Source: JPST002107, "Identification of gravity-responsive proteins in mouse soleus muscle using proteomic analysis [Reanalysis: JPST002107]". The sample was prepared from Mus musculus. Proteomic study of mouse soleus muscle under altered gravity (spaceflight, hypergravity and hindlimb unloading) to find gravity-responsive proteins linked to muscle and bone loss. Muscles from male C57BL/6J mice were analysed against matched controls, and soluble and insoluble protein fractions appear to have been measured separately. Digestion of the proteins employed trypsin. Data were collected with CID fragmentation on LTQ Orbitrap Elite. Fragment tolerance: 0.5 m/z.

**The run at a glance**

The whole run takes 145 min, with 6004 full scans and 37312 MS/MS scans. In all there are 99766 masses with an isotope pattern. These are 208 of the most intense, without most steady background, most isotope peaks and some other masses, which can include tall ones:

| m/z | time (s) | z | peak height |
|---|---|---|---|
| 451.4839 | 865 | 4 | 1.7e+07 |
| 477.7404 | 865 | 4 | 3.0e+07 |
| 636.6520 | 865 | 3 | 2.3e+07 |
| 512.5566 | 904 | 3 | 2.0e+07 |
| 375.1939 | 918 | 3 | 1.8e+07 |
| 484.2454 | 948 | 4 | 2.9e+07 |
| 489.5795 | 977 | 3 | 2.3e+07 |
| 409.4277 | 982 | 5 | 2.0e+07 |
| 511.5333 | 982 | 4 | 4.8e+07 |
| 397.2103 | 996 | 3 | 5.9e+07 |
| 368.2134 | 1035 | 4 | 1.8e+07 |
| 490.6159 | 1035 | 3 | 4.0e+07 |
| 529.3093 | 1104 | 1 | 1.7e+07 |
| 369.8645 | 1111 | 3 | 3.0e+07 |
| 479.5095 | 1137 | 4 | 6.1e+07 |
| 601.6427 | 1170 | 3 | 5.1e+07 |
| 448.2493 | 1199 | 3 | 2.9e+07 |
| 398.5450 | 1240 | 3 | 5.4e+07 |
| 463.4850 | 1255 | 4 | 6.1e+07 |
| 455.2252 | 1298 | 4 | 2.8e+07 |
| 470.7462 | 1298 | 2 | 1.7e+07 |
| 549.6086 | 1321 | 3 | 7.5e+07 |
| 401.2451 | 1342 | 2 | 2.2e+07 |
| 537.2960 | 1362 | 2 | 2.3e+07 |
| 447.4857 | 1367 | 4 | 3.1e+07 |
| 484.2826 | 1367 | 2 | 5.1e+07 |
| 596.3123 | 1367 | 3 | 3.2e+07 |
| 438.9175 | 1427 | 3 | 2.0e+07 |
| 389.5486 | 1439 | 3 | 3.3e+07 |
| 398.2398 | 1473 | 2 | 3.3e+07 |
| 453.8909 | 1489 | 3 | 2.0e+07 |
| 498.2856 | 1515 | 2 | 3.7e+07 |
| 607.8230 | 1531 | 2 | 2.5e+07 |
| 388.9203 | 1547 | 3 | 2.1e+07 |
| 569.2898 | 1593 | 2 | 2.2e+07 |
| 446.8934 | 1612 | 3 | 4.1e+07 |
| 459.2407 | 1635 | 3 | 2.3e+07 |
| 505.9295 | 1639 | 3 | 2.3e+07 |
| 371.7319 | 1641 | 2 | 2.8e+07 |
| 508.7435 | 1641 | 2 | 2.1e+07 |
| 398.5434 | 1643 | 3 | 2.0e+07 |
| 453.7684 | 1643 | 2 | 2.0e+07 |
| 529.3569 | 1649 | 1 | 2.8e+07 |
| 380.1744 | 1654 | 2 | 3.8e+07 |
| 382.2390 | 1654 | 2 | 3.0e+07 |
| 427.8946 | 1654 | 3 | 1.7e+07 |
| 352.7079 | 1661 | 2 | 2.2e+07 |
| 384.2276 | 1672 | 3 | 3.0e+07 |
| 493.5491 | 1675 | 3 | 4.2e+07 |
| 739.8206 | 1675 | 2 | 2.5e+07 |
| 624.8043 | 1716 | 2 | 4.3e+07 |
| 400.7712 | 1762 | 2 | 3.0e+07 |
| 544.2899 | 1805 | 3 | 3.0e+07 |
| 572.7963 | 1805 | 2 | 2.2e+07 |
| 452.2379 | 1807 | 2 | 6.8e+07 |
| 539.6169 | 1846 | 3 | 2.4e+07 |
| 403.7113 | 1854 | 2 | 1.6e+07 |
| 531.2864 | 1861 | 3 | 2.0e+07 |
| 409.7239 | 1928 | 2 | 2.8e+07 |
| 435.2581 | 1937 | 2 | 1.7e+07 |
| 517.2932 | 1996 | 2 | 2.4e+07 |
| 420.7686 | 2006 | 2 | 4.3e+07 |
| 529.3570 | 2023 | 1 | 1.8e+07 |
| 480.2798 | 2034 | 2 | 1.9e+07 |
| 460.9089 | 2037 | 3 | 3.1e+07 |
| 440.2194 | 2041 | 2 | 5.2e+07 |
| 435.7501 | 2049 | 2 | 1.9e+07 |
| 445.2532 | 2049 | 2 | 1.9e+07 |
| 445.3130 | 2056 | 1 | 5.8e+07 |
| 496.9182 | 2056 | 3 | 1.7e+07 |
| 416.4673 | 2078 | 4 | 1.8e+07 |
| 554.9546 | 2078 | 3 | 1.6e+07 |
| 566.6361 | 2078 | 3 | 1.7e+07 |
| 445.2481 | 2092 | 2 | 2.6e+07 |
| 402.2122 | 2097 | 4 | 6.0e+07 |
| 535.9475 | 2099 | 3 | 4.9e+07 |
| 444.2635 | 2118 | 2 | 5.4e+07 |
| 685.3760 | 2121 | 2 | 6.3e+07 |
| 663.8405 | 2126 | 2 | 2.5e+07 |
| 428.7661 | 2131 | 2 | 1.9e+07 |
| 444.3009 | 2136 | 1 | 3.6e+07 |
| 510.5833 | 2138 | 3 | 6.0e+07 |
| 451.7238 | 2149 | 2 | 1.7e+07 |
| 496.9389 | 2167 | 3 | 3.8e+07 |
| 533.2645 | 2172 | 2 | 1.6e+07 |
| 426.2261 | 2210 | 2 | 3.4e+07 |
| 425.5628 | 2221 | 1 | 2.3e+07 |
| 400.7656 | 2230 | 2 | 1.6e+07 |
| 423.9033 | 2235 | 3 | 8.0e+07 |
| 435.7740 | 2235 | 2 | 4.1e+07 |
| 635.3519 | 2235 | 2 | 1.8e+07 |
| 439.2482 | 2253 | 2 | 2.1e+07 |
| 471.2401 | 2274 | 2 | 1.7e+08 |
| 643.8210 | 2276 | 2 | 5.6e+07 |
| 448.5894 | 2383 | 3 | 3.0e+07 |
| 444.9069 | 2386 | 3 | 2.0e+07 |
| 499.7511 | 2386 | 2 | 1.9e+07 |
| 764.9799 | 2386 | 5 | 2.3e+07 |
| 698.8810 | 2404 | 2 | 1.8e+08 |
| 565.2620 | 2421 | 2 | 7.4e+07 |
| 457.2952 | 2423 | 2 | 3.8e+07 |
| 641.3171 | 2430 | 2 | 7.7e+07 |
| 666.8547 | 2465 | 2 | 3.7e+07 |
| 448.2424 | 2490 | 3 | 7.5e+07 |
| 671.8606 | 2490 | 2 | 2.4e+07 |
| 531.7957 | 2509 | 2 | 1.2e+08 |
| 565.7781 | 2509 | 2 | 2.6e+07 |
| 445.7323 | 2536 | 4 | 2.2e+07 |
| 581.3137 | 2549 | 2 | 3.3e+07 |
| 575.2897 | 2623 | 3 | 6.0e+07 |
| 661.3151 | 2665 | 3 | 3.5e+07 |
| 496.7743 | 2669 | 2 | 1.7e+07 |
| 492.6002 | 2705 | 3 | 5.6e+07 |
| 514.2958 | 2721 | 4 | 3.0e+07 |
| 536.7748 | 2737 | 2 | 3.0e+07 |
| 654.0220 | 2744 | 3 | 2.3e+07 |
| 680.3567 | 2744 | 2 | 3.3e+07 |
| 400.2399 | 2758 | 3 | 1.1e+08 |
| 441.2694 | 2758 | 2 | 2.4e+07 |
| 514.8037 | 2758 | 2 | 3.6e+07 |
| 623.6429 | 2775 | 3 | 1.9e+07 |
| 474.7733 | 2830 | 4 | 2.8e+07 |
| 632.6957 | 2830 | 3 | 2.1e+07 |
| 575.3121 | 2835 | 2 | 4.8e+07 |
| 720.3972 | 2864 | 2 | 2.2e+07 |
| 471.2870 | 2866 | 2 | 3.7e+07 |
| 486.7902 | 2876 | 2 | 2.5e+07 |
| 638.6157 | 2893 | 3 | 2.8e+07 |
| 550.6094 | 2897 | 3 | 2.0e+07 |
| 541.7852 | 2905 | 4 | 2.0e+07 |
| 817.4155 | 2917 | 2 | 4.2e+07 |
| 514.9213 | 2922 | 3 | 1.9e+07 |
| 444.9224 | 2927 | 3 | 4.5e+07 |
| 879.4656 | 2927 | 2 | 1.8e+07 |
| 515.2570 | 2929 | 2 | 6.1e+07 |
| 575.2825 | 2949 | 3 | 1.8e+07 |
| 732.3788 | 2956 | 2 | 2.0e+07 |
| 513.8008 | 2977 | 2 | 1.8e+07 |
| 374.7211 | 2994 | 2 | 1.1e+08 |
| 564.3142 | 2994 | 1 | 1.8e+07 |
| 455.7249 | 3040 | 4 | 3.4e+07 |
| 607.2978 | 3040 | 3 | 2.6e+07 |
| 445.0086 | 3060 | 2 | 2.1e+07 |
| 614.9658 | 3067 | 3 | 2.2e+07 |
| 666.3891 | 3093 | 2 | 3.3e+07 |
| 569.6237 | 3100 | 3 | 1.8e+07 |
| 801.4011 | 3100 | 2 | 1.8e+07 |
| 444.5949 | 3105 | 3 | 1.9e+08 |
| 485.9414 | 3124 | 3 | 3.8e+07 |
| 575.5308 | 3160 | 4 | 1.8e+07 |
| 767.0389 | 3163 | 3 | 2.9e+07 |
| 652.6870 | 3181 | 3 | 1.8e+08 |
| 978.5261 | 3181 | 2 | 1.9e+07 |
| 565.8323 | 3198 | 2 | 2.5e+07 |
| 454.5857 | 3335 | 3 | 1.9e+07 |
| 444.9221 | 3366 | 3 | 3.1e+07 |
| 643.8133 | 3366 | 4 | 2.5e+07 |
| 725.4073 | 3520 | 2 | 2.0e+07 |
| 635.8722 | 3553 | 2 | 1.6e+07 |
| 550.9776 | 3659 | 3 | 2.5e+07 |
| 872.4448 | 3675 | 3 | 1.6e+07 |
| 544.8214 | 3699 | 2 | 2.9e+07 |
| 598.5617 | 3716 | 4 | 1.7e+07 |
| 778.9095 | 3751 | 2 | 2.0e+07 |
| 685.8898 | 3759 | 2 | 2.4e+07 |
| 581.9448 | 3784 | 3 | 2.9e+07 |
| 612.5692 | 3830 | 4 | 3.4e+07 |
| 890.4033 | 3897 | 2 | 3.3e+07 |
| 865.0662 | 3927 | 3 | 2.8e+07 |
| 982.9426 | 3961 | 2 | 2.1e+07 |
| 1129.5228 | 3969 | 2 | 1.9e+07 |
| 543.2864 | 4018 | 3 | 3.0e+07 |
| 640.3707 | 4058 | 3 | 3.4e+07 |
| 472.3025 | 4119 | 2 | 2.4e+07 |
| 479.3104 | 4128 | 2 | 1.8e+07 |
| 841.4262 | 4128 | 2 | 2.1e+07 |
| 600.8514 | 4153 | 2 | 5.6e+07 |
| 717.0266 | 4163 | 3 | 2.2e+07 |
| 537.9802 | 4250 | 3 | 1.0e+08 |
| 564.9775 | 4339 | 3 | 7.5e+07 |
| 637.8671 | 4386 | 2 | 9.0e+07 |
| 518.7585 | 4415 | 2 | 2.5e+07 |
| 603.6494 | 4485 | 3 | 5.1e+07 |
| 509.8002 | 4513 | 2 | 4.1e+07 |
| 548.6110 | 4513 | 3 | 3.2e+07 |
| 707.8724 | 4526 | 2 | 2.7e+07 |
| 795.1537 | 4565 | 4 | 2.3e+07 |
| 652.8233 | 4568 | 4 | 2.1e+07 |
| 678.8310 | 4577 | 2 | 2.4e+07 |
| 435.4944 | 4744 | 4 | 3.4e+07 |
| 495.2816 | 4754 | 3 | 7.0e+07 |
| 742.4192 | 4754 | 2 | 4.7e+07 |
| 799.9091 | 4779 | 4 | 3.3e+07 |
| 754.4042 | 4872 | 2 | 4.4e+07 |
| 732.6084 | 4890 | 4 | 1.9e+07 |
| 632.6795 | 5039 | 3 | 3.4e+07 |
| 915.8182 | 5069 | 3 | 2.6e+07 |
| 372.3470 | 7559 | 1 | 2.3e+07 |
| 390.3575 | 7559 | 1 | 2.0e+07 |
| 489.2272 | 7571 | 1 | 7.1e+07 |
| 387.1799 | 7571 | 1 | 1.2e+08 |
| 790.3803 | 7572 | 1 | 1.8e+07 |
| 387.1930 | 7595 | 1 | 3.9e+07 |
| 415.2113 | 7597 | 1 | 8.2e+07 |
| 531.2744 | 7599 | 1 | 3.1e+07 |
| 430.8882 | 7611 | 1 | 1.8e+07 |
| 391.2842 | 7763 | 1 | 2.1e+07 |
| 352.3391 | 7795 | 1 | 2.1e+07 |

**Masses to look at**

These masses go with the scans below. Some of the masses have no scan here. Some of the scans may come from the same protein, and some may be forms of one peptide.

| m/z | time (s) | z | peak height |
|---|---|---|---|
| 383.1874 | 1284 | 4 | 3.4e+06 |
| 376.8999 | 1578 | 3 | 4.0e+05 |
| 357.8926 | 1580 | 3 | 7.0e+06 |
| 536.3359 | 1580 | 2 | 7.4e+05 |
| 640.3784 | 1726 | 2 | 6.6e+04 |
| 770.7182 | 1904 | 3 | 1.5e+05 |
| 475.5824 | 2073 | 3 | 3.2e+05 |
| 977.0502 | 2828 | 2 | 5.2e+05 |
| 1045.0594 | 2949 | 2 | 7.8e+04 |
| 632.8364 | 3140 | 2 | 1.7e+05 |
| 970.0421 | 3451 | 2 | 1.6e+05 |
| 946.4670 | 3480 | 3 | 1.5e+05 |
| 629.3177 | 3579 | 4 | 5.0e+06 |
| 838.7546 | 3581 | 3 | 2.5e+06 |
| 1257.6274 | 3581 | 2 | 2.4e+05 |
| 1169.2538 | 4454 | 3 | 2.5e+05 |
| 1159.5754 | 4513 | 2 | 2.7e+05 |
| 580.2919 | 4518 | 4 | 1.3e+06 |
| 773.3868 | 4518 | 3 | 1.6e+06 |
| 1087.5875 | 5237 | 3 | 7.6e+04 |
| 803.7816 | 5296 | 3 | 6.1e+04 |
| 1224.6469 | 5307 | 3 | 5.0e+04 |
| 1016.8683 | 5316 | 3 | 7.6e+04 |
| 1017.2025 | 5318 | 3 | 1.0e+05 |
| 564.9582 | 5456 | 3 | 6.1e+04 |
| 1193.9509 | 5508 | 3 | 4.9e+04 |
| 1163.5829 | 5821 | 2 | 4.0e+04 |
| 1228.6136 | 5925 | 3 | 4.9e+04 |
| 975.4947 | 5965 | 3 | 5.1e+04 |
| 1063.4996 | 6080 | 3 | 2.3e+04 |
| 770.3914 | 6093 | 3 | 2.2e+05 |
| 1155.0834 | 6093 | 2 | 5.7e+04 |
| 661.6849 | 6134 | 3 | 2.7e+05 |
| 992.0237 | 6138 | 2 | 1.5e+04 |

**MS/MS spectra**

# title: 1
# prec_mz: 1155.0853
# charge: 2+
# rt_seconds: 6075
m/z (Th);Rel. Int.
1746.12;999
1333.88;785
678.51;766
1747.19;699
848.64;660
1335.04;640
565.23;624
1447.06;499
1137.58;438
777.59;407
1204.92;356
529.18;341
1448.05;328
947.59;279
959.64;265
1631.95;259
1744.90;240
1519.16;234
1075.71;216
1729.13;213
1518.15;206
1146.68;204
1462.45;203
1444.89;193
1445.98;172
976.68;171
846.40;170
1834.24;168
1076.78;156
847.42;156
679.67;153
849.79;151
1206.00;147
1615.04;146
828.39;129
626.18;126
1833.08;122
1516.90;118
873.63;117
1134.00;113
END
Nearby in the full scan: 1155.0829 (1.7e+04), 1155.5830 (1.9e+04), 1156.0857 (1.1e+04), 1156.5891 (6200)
Candidates, best first:
* QGQYSPMAIEEQVAVIYAGVR: near certain
Interpreted peaks: y5 at 565.23, y6 at 678.51, y6 iso1 at 679.67, y7 at 777.59, b8-NH3 at 846.40, y8 at 848.64, y8 iso1 at 849.79, y16^2 at 873.63, y9 at 947.59, b9-NH3 at 959.64, b9 at 976.68, y10 at 1075.71, y10 iso1 at 1076.78, y11 at 1204.92, y11 iso1 at 1206.00, y12 at 1333.88, y12 iso1 at 1335.04, b13-NH3 at 1444.89, b13-NH3 iso1 at 1445.98, y13 at 1447.06, y13 iso1 at 1448.05, y14 at 1518.15, y14 iso1 at 1519.16, b15-NH3 at 1615.04, b15 at 1631.95, y16-NH3 at 1729.13, b16 at 1744.90, y16 at 1746.12, y16 iso1 at 1747.19, y17 at 1833.08, y17 iso1 at 1834.24

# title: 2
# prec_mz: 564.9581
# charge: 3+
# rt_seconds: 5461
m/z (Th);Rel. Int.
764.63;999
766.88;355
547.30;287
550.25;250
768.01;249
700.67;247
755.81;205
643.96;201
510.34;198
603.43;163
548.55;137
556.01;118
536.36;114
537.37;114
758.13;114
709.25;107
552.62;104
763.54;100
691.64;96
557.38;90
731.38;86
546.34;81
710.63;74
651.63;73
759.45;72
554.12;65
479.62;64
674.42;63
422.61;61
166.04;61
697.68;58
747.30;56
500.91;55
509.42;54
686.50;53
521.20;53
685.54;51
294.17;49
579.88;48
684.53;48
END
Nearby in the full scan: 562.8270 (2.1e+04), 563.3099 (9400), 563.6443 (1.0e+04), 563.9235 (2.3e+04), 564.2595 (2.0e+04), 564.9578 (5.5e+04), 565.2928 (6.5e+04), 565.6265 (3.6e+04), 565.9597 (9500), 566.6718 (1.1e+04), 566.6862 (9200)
Candidates, best first:
* SADTLWGIQK[Carbamidomethyl]ELQF: toss-up
* SADTLWGIQKE[Carbamidomethyl]LQF: long shot
Interpreted peaks (top candidate): y1 at 166.04, y2 at 294.17, y8^2 at 510.34, y4 at 536.36, y9^2 at 603.43, b11^2 at 643.96, b6 at 674.42, b12-H2O^2 at 691.64, b12^2 at 700.67, y11^2 at 710.63, b7 at 731.38, b13^2 at 764.63

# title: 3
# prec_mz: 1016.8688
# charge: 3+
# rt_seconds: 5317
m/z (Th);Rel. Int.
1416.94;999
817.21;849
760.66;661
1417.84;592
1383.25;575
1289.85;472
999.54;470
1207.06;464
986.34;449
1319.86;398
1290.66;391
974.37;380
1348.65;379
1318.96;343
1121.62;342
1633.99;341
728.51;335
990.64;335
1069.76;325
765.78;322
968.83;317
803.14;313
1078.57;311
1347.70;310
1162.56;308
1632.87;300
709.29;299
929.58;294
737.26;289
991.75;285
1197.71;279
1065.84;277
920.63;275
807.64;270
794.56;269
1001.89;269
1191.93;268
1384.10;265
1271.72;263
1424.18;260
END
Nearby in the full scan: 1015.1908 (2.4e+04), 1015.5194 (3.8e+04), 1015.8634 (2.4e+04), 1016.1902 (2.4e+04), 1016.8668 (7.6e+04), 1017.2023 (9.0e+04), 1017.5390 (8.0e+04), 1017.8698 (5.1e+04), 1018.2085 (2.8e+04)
Candidates, best first:
* [Carbamidomethyl]-KVADALANAAGHLDDLPGALSALSDLHAHK: long shot
* K[Carbamidomethyl]VADALANAAGHLDDLPGALSALSDLHAHK: long shot
Interpreted peaks (top candidate): y14^2 at 709.29, y22^3 at 737.26, b15^2 at 760.66, y15^2 at 765.78, y7 at 807.64, b16^2 at 817.21, y8 at 920.63, b19^2 at 929.58, b20^2 at 986.34, y21^2 at 1069.76, y10 at 1078.57, b23^2 at 1121.62, y23^2 at 1162.56, y11 at 1191.93, y24^2 at 1197.71, b13-H2O at 1271.72, b13 or y26^2 at 1289.85, y13 at 1319.86, y14 at 1416.94, y14 iso1 at 1417.84, b16 at 1632.87, b16 iso1 at 1633.99

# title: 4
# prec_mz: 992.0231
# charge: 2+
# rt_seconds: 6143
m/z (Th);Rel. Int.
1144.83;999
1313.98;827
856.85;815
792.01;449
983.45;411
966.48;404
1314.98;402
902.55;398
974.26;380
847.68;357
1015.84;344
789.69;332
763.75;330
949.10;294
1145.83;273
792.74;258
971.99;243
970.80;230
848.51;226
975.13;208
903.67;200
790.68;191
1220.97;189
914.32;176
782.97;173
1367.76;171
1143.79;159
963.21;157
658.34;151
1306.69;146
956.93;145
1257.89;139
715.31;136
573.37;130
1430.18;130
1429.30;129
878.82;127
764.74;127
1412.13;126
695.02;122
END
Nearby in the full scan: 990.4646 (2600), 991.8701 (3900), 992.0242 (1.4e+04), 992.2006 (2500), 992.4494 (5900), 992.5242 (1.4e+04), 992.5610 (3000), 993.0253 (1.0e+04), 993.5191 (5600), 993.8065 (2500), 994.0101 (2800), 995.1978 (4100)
Candidates, best first:
* GVDEGPN[Deamidated]GLKLISEVIGER: very likely
Interpreted peaks: y5 at 573.37, y13^2 at 715.31, y14^2 at 763.75, y7 at 789.69, y7 iso1 at 790.68, y15^2 at 792.01, y16^2 at 856.85, y8 at 902.55, y8 iso1 at 903.67, y17^2 at 914.32, p-H2O^2 at 983.45, y9 at 1015.84, y10 at 1143.79, y12 at 1313.98, y12 iso1 at 1314.98

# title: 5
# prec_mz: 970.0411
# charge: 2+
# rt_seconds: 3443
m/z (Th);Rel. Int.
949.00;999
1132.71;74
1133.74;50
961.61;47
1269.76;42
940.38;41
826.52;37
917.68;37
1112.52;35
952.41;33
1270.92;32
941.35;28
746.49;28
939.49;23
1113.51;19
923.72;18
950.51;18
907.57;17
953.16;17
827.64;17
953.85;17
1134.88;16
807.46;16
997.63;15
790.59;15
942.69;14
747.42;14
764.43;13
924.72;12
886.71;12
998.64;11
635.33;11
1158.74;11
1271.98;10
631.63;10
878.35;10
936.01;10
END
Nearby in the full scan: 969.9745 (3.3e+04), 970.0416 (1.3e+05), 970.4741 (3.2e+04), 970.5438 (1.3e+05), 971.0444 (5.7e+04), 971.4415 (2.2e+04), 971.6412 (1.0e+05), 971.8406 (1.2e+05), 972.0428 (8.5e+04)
Candidates, best first:
* LANLSK[Carbamyl]HPKFEEILTR: long shot
* [Carbamyl]-LANLSKHPKFEEILTR: long shot
Interpreted peaks (top candidate): y9 at 1132.71, y9 iso1 at 1133.74, y10 at 1269.76, y10 iso1 at 1270.92

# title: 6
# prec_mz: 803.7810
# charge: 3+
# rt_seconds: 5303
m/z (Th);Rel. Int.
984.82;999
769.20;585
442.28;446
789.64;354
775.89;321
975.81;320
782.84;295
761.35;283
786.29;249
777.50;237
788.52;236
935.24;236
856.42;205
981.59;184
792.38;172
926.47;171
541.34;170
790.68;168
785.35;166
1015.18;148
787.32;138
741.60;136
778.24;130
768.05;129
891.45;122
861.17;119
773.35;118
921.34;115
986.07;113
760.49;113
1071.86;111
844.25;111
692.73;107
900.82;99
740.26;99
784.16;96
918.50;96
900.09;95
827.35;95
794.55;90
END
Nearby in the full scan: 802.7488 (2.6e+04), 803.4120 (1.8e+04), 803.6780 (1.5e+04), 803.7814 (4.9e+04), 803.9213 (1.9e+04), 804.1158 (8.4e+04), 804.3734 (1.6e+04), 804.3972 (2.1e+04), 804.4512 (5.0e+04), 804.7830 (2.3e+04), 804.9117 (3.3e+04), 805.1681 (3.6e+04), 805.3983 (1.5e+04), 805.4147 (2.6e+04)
Candidates, best first:
* [Carbamyl]-ISVREPMQTGIKAVDSLVPIGR: long shot
* ISVREPMQTGIK[Carbamyl]AVDSLVPIGR: long shot
Interpreted peaks (top candidate): y4 at 442.28, y5 at 541.34, y7 at 741.60, y15^2 or b14^2 at 777.50, b7 or y8 at 856.42, y17^2 at 891.45, b17^2 at 935.24, b18-H2O^2 at 975.81, b18^2 at 984.82

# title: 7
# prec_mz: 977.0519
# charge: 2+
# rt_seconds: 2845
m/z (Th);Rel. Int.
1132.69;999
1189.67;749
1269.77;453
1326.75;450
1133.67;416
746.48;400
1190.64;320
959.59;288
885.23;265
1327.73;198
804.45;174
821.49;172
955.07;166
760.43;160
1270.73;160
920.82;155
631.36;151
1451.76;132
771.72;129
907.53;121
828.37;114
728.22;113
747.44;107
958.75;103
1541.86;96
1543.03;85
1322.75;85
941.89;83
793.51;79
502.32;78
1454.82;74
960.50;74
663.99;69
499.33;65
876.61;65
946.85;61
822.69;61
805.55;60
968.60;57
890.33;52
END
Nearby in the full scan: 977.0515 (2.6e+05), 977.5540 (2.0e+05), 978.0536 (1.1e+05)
Candidates, best first:
* LANLSKH[Carbamidomethyl]PKFEEILTR: toss-up
* LANLSK[Carbamidomethyl]HPKFEEILTR: long shot
* LANLSKHPK[Carbamidomethyl]FEEILTR: long shot
Interpreted peaks (top candidate): b5 at 499.33, y4 at 502.32, y5 at 631.36, y10^2 at 663.99, y11^2 at 728.22, y6 at 760.43, y12^2 at 771.72, a7 at 793.51, b7-NH3 at 804.45, b7-NH3 iso1 at 805.55, b7 at 821.49, b7 iso1 at 822.69, y13^2 at 828.37, y14^2 at 885.23, y7 at 907.53, y15^2 at 920.82, y9 at 1132.69, y9 iso1 at 1133.67, b11 at 1322.75, y10 at 1326.75, y10 iso1 at 1327.73, b12 at 1451.76, y11 at 1454.82, y12 at 1541.86, y12 iso1 at 1543.03

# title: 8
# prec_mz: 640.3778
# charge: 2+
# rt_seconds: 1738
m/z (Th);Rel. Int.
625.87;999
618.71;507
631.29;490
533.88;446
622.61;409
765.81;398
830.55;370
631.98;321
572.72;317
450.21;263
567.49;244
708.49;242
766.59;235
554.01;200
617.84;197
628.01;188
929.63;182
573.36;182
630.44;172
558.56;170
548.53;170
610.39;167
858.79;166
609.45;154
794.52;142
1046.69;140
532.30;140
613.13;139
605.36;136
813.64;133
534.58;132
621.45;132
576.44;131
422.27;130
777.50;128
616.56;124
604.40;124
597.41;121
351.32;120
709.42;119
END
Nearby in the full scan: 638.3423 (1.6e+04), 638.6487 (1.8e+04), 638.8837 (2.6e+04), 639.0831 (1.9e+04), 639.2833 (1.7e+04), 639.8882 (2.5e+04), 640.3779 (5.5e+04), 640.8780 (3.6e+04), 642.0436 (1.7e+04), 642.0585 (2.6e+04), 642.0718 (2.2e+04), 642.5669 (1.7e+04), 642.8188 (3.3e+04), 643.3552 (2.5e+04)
Candidates, best first:
* GGVHVK[Carbamidomethyl]LANLSK: likely
Interpreted peaks: b4 at 351.32, a5 at 422.27, b5 at 450.21, y5 at 532.30, y9^2 at 533.88, p-H2O^2 at 631.29, y7 at 830.55, y8 at 929.63, b10 at 1046.69

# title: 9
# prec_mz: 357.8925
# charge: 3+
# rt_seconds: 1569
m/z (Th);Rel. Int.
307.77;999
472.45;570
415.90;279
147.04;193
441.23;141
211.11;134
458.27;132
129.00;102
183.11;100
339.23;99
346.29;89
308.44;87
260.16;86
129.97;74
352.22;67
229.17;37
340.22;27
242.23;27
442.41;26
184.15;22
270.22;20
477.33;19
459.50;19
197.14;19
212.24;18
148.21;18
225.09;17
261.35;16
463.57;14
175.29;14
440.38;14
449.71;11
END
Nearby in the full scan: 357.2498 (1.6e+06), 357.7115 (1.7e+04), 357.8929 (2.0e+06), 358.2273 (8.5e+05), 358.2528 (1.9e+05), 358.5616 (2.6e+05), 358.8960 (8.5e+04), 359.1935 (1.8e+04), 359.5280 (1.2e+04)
Candidates, best first:
* KLTDIGIRR: very likely
Interpreted peaks: b2 at 242.23, y5^2 at 307.77, p-H2O^3 at 352.22, y7^2 at 415.90, b4 at 458.27, y8^2 at 472.45

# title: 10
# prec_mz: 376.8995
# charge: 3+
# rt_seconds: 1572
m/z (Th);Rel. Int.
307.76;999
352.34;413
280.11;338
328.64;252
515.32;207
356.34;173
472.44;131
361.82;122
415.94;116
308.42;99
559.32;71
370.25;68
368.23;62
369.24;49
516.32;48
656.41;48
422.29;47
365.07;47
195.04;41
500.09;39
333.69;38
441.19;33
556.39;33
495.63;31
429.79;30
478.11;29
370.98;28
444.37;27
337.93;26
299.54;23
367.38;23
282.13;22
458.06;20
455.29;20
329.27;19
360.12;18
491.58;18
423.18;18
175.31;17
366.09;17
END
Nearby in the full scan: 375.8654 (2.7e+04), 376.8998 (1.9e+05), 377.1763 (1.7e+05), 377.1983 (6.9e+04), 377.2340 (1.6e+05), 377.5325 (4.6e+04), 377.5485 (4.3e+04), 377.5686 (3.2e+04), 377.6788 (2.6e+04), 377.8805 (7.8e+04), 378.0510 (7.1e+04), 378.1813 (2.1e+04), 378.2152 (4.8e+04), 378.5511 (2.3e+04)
Candidates, best first:
* [Carbamidomethyl]-KLTDIGIRR: toss-up
* K[Carbamidomethyl]LTDIGIRR: toss-up
Interpreted peaks (top candidate): b2-NH3 at 282.13, y5^2 at 307.76, y6-H2O^2 at 356.34, y7^2 at 415.94, y3 at 444.37, y8^2 at 472.44, b4 at 515.32, b4 iso1 at 516.32

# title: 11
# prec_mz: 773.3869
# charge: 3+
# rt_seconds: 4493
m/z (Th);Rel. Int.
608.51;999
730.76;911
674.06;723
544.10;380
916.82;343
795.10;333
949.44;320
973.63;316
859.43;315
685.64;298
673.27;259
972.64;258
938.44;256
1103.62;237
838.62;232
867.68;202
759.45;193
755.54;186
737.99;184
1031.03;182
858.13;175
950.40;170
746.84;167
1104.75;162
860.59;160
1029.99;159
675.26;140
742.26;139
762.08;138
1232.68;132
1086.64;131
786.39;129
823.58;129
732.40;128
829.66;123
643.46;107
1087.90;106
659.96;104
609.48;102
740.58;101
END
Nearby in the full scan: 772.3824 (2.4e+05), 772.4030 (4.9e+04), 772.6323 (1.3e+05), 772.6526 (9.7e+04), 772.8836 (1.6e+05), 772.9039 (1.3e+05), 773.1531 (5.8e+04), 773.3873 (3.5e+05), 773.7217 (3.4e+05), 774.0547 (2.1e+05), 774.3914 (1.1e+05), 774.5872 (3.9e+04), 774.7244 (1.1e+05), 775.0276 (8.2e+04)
Candidates, best first:
* TREGNDLYHEMIESGVINLK: near certain
Interpreted peaks: b10^2 at 608.51, y6 at 643.46, b6 at 673.27, b11^2 at 674.06, y12^2 at 685.64, b12^2 at 730.76, b7 at 786.39, b13^2 at 795.10, y14^2 at 823.58, b14^2 at 838.62, b15-H2O^2 at 858.13, y8 at 859.43, y8 iso1 at 860.59, b16^2 at 916.82, y16^2 at 938.44, b8 at 949.44, b8 iso1 at 950.40, y9 at 972.64, b18^2 at 1029.99, y18^2 at 1031.03, y10 at 1103.62, y10 iso1 at 1104.75, y11 at 1232.68

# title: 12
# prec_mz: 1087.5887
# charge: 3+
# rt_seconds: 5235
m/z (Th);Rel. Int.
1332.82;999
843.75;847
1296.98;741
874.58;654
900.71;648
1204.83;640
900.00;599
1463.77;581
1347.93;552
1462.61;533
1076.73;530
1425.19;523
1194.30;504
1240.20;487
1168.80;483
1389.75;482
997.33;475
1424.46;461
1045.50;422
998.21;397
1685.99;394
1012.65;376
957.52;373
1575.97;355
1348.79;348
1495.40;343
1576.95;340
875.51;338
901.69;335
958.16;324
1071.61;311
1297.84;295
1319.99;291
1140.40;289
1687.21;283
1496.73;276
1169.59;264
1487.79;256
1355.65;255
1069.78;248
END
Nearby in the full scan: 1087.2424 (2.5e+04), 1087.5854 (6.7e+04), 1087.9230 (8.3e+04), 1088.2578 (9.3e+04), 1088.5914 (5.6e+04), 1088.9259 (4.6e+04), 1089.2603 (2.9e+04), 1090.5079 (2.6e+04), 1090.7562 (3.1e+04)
Candidates, best first:
* KVADALANAAGHLDDLPGALSALSDLHAHKLR: very likely
Interpreted peaks: y16^2 at 843.75, y7 at 874.58, y7 iso1 at 875.51, y17^2 at 900.00, y18^2 or b20^2 at 957.52, y20^2 at 1071.61, y9 at 1076.73, y21^2 at 1140.40, y22^2 at 1168.80, b25^2 at 1194.30, y25^2 at 1296.98, y12 at 1347.93, y12 iso1 at 1348.79, y28^2 at 1424.46, b16 at 1575.97, b16 iso1 at 1576.95, y16 at 1685.99

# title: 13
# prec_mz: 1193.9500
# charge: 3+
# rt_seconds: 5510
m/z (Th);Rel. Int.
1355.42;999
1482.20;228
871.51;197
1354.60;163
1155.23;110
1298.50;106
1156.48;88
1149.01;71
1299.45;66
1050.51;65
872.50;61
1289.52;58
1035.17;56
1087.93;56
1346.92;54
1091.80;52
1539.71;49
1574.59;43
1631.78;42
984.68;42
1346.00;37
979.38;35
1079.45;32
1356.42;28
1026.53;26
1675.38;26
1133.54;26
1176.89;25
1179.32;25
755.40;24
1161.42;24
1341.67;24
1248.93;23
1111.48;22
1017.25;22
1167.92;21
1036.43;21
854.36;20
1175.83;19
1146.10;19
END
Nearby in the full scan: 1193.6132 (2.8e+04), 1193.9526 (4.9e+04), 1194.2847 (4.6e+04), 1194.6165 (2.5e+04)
Candidates, best first:
* WNTEDKVSHVSTGGGASLELLEGKVLPGVDALSNV with an M+1 precursor: long shot
* WN[Deamidated]TEDKVSHVSTGGGASLELLEGKVLPGVDALSNV: long shot
Interpreted peaks (top candidate): y9-NH3 at 854.36, y9 at 871.51, y9 iso1 at 872.50, y10 at 984.68, b20^2 at 1035.17, b9-H2O at 1079.45, b21^2 at 1091.80, b22^2 at 1156.48, b25^2 at 1298.50, b26^2 at 1354.60, b31^2 at 1574.59

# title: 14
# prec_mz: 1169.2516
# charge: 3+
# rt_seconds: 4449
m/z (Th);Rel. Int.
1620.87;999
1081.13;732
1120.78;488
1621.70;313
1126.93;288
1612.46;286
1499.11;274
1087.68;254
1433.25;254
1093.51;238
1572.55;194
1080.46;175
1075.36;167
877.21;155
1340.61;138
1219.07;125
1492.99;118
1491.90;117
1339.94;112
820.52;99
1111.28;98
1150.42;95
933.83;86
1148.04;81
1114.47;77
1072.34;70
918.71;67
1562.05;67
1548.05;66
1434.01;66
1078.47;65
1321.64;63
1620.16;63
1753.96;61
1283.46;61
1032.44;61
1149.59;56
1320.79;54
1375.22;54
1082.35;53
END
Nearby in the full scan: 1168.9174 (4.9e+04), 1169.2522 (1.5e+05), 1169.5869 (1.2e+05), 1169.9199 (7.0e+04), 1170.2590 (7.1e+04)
Candidates, best first:
* AGHPFMWNEHLGYVLTC[Carbamidomethyl]PSN[Deamidated]LGTGLRGGVHVK: long shot
Interpreted peaks: b14^2 at 820.52, b15^2 at 877.21, b16-H2O^2 at 918.71, y29^3 at 1081.13, b30^3 at 1087.68, y21^2 at 1093.51, b31^3 at 1120.78, y30^3 at 1126.93, b20-H2O^2 at 1148.04, y22^2 at 1150.42, y23^2 at 1219.07, y24^2 at 1283.46, b11 at 1320.79, y25^2 at 1340.61, y26^2 at 1433.25, y15 at 1492.99, y27^2 at 1499.11, y28^2 at 1572.55, y29^2 at 1620.87, y17 at 1753.96

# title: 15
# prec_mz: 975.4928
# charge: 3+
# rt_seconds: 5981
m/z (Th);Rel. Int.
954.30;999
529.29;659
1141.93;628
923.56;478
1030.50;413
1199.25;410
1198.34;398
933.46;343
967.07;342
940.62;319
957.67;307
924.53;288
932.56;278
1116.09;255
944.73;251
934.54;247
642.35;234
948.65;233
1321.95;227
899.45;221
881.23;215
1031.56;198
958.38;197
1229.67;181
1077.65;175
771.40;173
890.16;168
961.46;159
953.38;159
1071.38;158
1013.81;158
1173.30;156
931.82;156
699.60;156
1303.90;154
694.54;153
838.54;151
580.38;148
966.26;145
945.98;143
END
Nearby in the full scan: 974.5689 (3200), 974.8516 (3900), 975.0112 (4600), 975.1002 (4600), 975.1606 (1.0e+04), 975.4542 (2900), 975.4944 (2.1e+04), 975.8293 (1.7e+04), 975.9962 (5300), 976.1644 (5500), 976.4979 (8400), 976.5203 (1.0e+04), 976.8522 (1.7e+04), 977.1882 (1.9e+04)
Candidates, best first:
* LPANALLGEEN[Deamidated]KGFYYLMQELPQER: long shot
* LPANALLGEENKGFYYLMQELPQER with an M+1 precursor: long shot
* LPAN[Deamidated]ALLGEENKGFYYLMQELPQER: long shot
Interpreted peaks (top candidate): y4 at 529.29, b6 at 580.38, y5 at 642.35, y6 at 771.40, y7 at 899.45, b18^2 at 1013.81, y8 at 1030.50, y8 iso1 at 1031.56, b19^2 at 1077.65, b20^2 at 1141.93, y19^2 at 1173.30, b21^2 at 1198.34, y20^2 at 1229.67, y22^2 at 1321.95

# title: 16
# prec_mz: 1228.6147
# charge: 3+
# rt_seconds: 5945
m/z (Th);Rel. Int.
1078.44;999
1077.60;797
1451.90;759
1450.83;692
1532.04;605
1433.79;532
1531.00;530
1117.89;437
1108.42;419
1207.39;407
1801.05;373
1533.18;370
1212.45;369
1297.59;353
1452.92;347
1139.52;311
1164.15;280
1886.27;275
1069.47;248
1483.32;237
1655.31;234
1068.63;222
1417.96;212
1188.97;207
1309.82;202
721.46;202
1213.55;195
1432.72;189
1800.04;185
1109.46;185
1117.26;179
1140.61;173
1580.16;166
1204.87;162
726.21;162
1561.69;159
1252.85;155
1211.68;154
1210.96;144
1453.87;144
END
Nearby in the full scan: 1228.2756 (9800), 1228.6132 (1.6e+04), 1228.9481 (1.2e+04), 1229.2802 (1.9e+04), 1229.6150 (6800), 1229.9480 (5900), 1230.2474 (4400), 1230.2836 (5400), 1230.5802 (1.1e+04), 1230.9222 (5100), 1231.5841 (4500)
Candidates, best first:
* FTQAGSEVSALLGRIPSAVGYQ[Deamidated]PTLATDMGTMQER: long shot
* FTQAGSEVSALLGRIPSAVGYQPTLATDMGTMQER with an M+1 precursor: long shot
* FTQAGSEVSALLGRIPSAVGYQPTLATDMGTMQ[Deamidated]ER: long shot
Interpreted peaks (top candidate): y6 or b7 at 721.46, y13^2 at 726.21, y9 at 1068.63, y20^2 at 1077.60, b22^2 at 1117.89, y10 at 1139.52, y10 iso1 at 1140.61, b12 at 1204.87, y22^2 at 1212.45, y11 at 1252.85, y24^2 at 1297.59, b14 at 1417.96, y27^2 or y13-H2O at 1432.72, y13-NH3 at 1433.79, y13 at 1450.83, y13 iso1 at 1451.90, b15 at 1531.00, b15 iso1 at 1532.04, b31^2 at 1561.69, y16 at 1800.04

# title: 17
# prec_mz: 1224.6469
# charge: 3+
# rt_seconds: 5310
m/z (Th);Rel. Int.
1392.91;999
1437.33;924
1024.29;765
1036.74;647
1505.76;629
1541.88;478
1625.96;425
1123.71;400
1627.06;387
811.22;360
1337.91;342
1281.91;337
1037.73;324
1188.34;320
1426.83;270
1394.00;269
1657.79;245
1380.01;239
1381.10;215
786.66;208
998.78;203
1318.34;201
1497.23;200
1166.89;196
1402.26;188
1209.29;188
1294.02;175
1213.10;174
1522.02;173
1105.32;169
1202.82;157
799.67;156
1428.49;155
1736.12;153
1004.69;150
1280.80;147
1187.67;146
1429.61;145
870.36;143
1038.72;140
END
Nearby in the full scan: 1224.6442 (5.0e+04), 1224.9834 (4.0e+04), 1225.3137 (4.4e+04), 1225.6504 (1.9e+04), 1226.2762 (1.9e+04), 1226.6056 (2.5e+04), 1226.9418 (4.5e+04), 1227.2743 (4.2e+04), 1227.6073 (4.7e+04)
Candidates, best first:
* SSLATMAHAQSLVEAQPN[Deamidated]VDKLVEDHLAVQSLIR: toss-up
* SSLATMAHAQSLVEAQPNVDKLVEDHLAVQ[Deamidated]SLIR: long shot
Interpreted peaks (top candidate): y7 at 786.66, b8 at 799.67, y14^2 at 811.22, y27^3 at 1004.69, y18^2 at 1024.29, y9 at 1036.74, y9 iso1 at 1037.73, y20^2 at 1123.71, y32^3 or b33^3 at 1166.89, y21^2 at 1188.34, y11 at 1280.80, y24^2 at 1337.91, y12 at 1380.01, y12 iso1 at 1381.10, b14 at 1426.83, y26-H2O^2 at 1428.49, y26^2 at 1437.33, y27^2 at 1505.76, b16 at 1625.96, b16 iso1 at 1627.06, y30^2 at 1657.79, y15 at 1736.12

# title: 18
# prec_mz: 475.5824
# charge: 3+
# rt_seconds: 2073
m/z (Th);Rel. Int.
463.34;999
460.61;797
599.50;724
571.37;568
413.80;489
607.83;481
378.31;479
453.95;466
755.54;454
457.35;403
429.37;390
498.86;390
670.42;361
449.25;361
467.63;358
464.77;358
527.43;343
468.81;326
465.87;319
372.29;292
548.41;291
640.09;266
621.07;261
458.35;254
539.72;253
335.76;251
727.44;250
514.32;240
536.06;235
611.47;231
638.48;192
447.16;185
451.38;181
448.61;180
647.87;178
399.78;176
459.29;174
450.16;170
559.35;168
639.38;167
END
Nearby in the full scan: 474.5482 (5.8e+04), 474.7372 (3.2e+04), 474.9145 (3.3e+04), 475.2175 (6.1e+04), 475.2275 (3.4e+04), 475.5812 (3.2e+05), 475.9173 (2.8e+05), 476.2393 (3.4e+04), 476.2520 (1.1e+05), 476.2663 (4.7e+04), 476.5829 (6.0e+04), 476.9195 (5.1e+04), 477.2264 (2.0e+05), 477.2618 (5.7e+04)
Candidates, best first:
* [Carbamidomethyl]-AHSSMVGVNLPQK: toss-up
* AH[Carbamidomethyl]SSMVGVNLPQK: long shot
Interpreted peaks (top candidate): b6^2 at 335.76, y3 at 372.29, y7^2 at 378.31, b8^2 at 413.80, b10^2 at 527.43, b5 at 571.37, y5 at 599.50, b12^2 or y12-H2O^2 at 640.09, b6 at 670.42, b7 at 727.44, y7 at 755.54

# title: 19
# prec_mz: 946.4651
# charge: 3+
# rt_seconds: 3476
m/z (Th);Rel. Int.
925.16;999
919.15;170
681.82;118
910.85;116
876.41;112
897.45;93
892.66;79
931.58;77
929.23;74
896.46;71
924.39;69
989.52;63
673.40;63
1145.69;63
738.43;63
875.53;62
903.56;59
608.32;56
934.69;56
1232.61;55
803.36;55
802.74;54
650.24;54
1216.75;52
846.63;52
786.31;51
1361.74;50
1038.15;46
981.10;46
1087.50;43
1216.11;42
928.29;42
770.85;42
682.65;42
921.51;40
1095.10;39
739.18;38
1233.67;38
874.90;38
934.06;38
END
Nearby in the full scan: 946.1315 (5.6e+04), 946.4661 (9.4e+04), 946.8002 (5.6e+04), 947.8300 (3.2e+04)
Candidates, best first:
* TREGNDLYHEM[Oxidation]IESGVINLKDATSK with an M+1 precursor: toss-up
Interpreted peaks: b11^2 or y13^2 at 681.82, b7 at 786.31, b15^2 at 874.90, y8 at 876.41, b24^3 at 897.45, b16^2 at 924.39, b17^2 at 981.10, y9 at 989.52, b18^2 at 1038.15, y11 at 1145.69, b21^2 at 1216.11, y12 at 1232.61, y12 iso1 at 1233.67, y13 at 1361.74

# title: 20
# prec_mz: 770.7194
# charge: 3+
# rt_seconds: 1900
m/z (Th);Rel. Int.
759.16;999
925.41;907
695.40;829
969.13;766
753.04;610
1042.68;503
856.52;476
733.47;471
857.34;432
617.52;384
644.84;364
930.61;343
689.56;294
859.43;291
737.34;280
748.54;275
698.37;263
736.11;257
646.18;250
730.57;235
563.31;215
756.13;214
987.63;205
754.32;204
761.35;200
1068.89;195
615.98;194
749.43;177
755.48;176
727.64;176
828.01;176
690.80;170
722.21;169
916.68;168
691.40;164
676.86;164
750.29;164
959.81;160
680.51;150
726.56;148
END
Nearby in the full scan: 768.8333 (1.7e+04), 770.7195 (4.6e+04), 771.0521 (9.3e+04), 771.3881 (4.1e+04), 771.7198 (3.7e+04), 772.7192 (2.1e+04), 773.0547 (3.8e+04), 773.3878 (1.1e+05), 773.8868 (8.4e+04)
Candidates, best first:
* LNFSHGTH[Carbamidomethyl]EYHAETIKNVR: long shot
* [Carbamidomethyl]-LNFSHGTHEYHAETIKNVR: long shot
* LNFSH[Carbamidomethyl]GTHEYHAETIKNVR: long shot
* LNFSHGTHEYH[Carbamidomethyl]AETIKNVR: long shot
Interpreted peaks (top candidate): y10^2 at 615.98, y11^2 at 680.51, y17^3 at 695.40, b12^2 at 726.56, y6 at 730.57, y18^3 at 733.47, y13^2 at 828.01, y14^2 at 856.52, y7 at 859.43, y15^2 at 925.41, y8 at 930.61, b18^2 at 1068.89

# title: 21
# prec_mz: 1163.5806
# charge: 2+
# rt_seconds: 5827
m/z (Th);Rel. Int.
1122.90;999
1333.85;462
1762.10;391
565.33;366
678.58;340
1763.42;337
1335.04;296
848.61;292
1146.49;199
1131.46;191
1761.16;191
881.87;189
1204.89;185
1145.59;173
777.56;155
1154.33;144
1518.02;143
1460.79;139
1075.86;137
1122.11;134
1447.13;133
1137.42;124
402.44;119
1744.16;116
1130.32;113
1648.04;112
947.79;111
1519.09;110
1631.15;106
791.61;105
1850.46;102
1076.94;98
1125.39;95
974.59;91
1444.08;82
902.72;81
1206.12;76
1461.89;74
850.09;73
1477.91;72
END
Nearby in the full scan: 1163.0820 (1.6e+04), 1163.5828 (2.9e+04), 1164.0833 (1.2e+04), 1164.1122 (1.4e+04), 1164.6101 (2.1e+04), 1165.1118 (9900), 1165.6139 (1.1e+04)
Candidates, best first:
* QGQYSPM[Oxidation]AIEEQVAVIYAGVR with an M+1 precursor: very likely
Interpreted peaks: y4 at 402.44, y5 at 565.33, y6 at 678.58, y7 at 777.56, b7-NH3 at 791.61, y8 at 848.61, y16^2 at 881.87, y9 at 947.79, b9-H2O at 974.59, y10 at 1075.86, y10 iso1 at 1076.94, p-H2O^2 at 1154.33, y11 at 1204.89, y12 at 1333.85, y12 iso1 at 1335.04, y13 at 1447.13, b13-NH3 at 1460.79, b13-NH3 iso1 at 1461.89, b13 at 1477.91, y14 at 1518.02, y14 iso1 at 1519.09, b15 at 1648.04, y16-H2O or b16-NH3 at 1744.16, b16 at 1761.16, y16 at 1762.10

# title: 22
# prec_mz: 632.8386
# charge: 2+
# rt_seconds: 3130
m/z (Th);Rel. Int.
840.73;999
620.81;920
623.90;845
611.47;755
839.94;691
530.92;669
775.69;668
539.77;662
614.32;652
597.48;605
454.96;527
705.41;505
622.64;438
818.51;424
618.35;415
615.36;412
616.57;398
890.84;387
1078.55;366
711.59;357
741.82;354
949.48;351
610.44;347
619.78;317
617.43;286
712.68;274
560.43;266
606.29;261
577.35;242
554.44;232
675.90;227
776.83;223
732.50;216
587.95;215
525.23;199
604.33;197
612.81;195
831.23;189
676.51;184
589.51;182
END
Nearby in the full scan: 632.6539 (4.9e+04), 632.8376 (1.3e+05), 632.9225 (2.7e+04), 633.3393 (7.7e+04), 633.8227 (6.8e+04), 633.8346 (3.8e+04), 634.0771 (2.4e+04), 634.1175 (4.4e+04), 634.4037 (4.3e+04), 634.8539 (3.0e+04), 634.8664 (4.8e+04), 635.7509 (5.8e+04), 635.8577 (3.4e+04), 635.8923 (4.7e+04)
Candidates, best first:
* SVEMLKEM[Carbamidomethyl]IK: toss-up
* SVEMLKE[Carbamidomethyl]MIK: long shot
Interpreted peaks (top candidate): y8^2 at 539.77, y4 at 577.35, y9^2 at 589.51, p-H2O^2 at 623.90, y5 at 705.41, y6 at 818.51, y7 at 949.48, y8 at 1078.55

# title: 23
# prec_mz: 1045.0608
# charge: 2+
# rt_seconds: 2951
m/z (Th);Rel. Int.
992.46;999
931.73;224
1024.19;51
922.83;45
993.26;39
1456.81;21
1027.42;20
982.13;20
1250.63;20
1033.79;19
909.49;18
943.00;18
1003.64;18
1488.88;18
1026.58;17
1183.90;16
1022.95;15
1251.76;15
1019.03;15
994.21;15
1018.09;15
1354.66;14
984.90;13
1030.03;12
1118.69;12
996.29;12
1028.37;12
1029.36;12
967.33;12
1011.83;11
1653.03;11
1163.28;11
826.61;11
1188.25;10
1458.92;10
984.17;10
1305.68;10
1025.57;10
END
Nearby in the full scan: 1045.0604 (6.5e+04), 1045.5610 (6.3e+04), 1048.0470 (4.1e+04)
Candidates, best first:
* VQPIYGGTNEIM[Carbamidomethyl]KELIAR: long shot
* VQPIYGGTNEIMK[Carbamidomethyl]ELIAR: long shot
* VQPIYGGTNE[Carbamidomethyl]IMKELIAR: long shot
* VQPIYGGTNEIMKE[Carbamidomethyl]LIAR: long shot
Interpreted peaks (top candidate): y16^2 at 931.73

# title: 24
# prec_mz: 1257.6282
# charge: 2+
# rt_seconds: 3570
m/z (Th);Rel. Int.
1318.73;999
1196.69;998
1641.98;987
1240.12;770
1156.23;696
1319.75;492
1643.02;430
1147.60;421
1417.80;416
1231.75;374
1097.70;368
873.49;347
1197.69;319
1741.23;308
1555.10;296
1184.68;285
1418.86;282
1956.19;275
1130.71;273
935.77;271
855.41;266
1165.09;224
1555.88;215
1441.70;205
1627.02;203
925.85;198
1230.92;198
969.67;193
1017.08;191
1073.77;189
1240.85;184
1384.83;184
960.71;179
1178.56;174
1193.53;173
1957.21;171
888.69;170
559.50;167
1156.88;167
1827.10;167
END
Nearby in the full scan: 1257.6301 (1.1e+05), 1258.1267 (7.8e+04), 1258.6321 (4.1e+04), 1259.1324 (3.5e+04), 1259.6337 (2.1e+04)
Candidates, best first:
* WNTEDKVSHVSTGGGASLELLEGK: near certain
Interpreted peaks: y5 at 559.50, b7-H2O at 855.41, b7 at 873.49, y8 at 888.69, b8 at 960.71, y11 at 1073.77, b9 at 1097.70, y12 at 1130.71, b22^2 at 1156.23, b10-H2O at 1178.56, b23^2 at 1184.68, b10 at 1196.69, b10 iso1 at 1197.69, y13 at 1231.75, y14 at 1318.73, y14 iso1 at 1319.75, b12 at 1384.83, y15 at 1417.80, y15 iso1 at 1418.86, b13 at 1441.70, y16 at 1555.10, b16 at 1627.02, y17 at 1641.98, y17 iso1 at 1643.02, y18 at 1741.23, b18 at 1827.10, b19 at 1956.19, b19 iso1 at 1957.21

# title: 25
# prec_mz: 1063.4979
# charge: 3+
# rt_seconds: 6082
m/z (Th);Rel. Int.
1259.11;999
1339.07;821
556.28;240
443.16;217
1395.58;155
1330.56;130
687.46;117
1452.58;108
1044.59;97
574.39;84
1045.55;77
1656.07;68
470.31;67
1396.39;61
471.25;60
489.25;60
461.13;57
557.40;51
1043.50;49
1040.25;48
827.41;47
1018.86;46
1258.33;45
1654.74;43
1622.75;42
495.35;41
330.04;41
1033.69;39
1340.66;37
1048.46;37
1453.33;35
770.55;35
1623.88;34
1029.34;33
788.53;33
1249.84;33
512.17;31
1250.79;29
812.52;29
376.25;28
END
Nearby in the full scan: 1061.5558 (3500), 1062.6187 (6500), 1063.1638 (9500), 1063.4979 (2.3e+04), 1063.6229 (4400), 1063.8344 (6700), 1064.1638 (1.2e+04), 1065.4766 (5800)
Candidates, best first: no confident match

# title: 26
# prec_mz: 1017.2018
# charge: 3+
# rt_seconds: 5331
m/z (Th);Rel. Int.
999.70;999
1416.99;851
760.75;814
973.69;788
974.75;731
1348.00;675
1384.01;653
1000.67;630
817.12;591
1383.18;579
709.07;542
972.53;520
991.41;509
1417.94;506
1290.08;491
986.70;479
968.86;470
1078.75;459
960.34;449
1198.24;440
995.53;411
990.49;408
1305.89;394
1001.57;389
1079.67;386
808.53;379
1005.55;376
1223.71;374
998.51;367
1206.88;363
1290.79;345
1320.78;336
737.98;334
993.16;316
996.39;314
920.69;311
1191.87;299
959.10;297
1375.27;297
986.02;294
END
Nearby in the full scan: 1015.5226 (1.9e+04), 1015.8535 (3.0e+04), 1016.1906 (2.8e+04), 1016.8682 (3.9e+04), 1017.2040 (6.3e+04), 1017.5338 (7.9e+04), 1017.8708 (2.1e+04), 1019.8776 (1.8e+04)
Candidates, best first:
* K[Carboxymethyl]VADALANAAGHLDDLPGALSALSDLHAHK: long shot
Interpreted peaks: y8 at 920.69, b29^3 at 968.86, b20^2 at 986.70, y19^2 at 1005.55, y10 at 1078.75, y10 iso1 at 1079.67, y11 at 1191.87, y26^2 at 1290.08, b13 at 1290.79, y28^2 at 1383.18, b28^2 at 1384.01, y14 at 1416.99, y14 iso1 at 1417.94

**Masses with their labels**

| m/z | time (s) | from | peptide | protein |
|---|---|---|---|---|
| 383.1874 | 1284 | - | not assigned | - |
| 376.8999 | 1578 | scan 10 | [Carbamidomethyl]-KLTDIGIRR (site uncertain) | a variant or close relative of Acadl |
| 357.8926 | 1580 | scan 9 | KLTDIGIRR | a variant or close relative of Acadl |
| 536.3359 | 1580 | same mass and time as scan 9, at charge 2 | KLTDIGIRR | a variant or close relative of Acadl |
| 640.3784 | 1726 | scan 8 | GGVHVK[Carbamidomethyl]LANLSK (uncertain) | Ckm, if the peptide is right |
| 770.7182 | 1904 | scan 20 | LNFSHGTH[Carbamidomethyl]EYHAETIKNVR (only a guess) | Pkm, if the peptide is right |
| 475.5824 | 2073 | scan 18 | [Carbamidomethyl]-AHSSMVGVNLPQK (only a guess) | Pgk1, if the peptide is right |
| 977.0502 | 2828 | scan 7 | LANLSKH[Carbamidomethyl]PKFEEILTR (only a guess) | Ckm, if the peptide is right |
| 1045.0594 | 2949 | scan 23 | VQPIYGGTNEIM[Carbamidomethyl]KELIAR (only a guess) | Acadl, if the peptide is right |
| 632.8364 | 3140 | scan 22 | SVEMLKEM[Carbamidomethyl]IK (uncertain) | Pkm, if the peptide is right |
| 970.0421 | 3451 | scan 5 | LANLSK[Carbamyl]HPKFEEILTR (only a guess) | Ckm, if the peptide is right |
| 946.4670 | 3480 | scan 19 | TREGNDLYHEM[Oxidation]IESGVINLKDATSK with an M+1 precursor (only a guess) | Atp5f1b, if the peptide is right |
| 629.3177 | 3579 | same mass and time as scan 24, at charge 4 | WNTEDKVSHVSTGGGASLELLEGK | Pgk1 |
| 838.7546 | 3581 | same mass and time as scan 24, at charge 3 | WNTEDKVSHVSTGGGASLELLEGK | Pgk1 |
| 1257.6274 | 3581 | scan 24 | WNTEDKVSHVSTGGGASLELLEGK | Pgk1 |
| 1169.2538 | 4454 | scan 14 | AGHPFMWNEHLGYVLTC[Carbamidomethyl]PSN[Deamidated]LGTGLRGGVHVK (only a guess) | Ckm, if the peptide is right |
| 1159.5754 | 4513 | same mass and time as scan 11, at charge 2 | TREGNDLYHEMIESGVINLK | Atp5f1b |
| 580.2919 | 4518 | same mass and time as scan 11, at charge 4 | TREGNDLYHEMIESGVINLK | Atp5f1b |
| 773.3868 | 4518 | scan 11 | TREGNDLYHEMIESGVINLK | Atp5f1b |
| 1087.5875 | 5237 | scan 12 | KVADALANAAGHLDDLPGALSALSDLHAHKLR | Hba-a1 |
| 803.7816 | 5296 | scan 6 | [Carbamyl]-ISVREPMQTGIKAVDSLVPIGR (only a guess) | Atp5f1a, if the peptide is right |
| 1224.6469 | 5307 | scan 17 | SSLATMAHAQSLVEAQPN[Deamidated]VDKLVEDHLAVQSLIR (uncertain) | Ogdh, if the peptide is right |
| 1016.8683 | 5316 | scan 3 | [Carbamidomethyl]-KVADALANAAGHLDDLPGALSALSDLHAHK (only a guess) | Hba-a1, if the peptide is right |
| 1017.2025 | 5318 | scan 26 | K[Carboxymethyl]VADALANAAGHLDDLPGALSALSDLHAHK (only a guess) | Hba-a1, if the peptide is right |
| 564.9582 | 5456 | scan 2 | SADTLWGIQK[Carbamidomethyl]ELQF (uncertain) | Ldha, if the peptide is right |
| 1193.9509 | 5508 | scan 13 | WNTEDKVSHVSTGGGASLELLEGKVLPGVDALSNV with an M+1 precursor (only a guess) | Pgk1, if the peptide is right |
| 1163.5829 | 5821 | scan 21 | QGQYSPM[Oxidation]AIEEQVAVIYAGVR with an M+1 precursor | Atp5f1a |
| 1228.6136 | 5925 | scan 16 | FTQAGSEVSALLGRIPSAVGYQ[Deamidated]PTLATDMGTMQER (only a guess) | Atp5f1b, if the peptide is right |
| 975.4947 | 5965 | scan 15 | LPANALLGEEN[Deamidated]KGFYYLMQELPQER (only a guess) | Acadl, if the peptide is right |
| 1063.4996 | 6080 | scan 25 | not assigned | - |
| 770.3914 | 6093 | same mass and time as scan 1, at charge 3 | QGQYSPMAIEEQVAVIYAGVR | Atp5f1a |
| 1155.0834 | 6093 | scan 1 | QGQYSPMAIEEQVAVIYAGVR | Atp5f1a |
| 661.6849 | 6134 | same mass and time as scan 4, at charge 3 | GVDEGPN[Deamidated]GLKLISEVIGER | Gpd1 |
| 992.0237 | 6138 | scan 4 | GVDEGPN[Deamidated]GLKLISEVIGER | Gpd1 |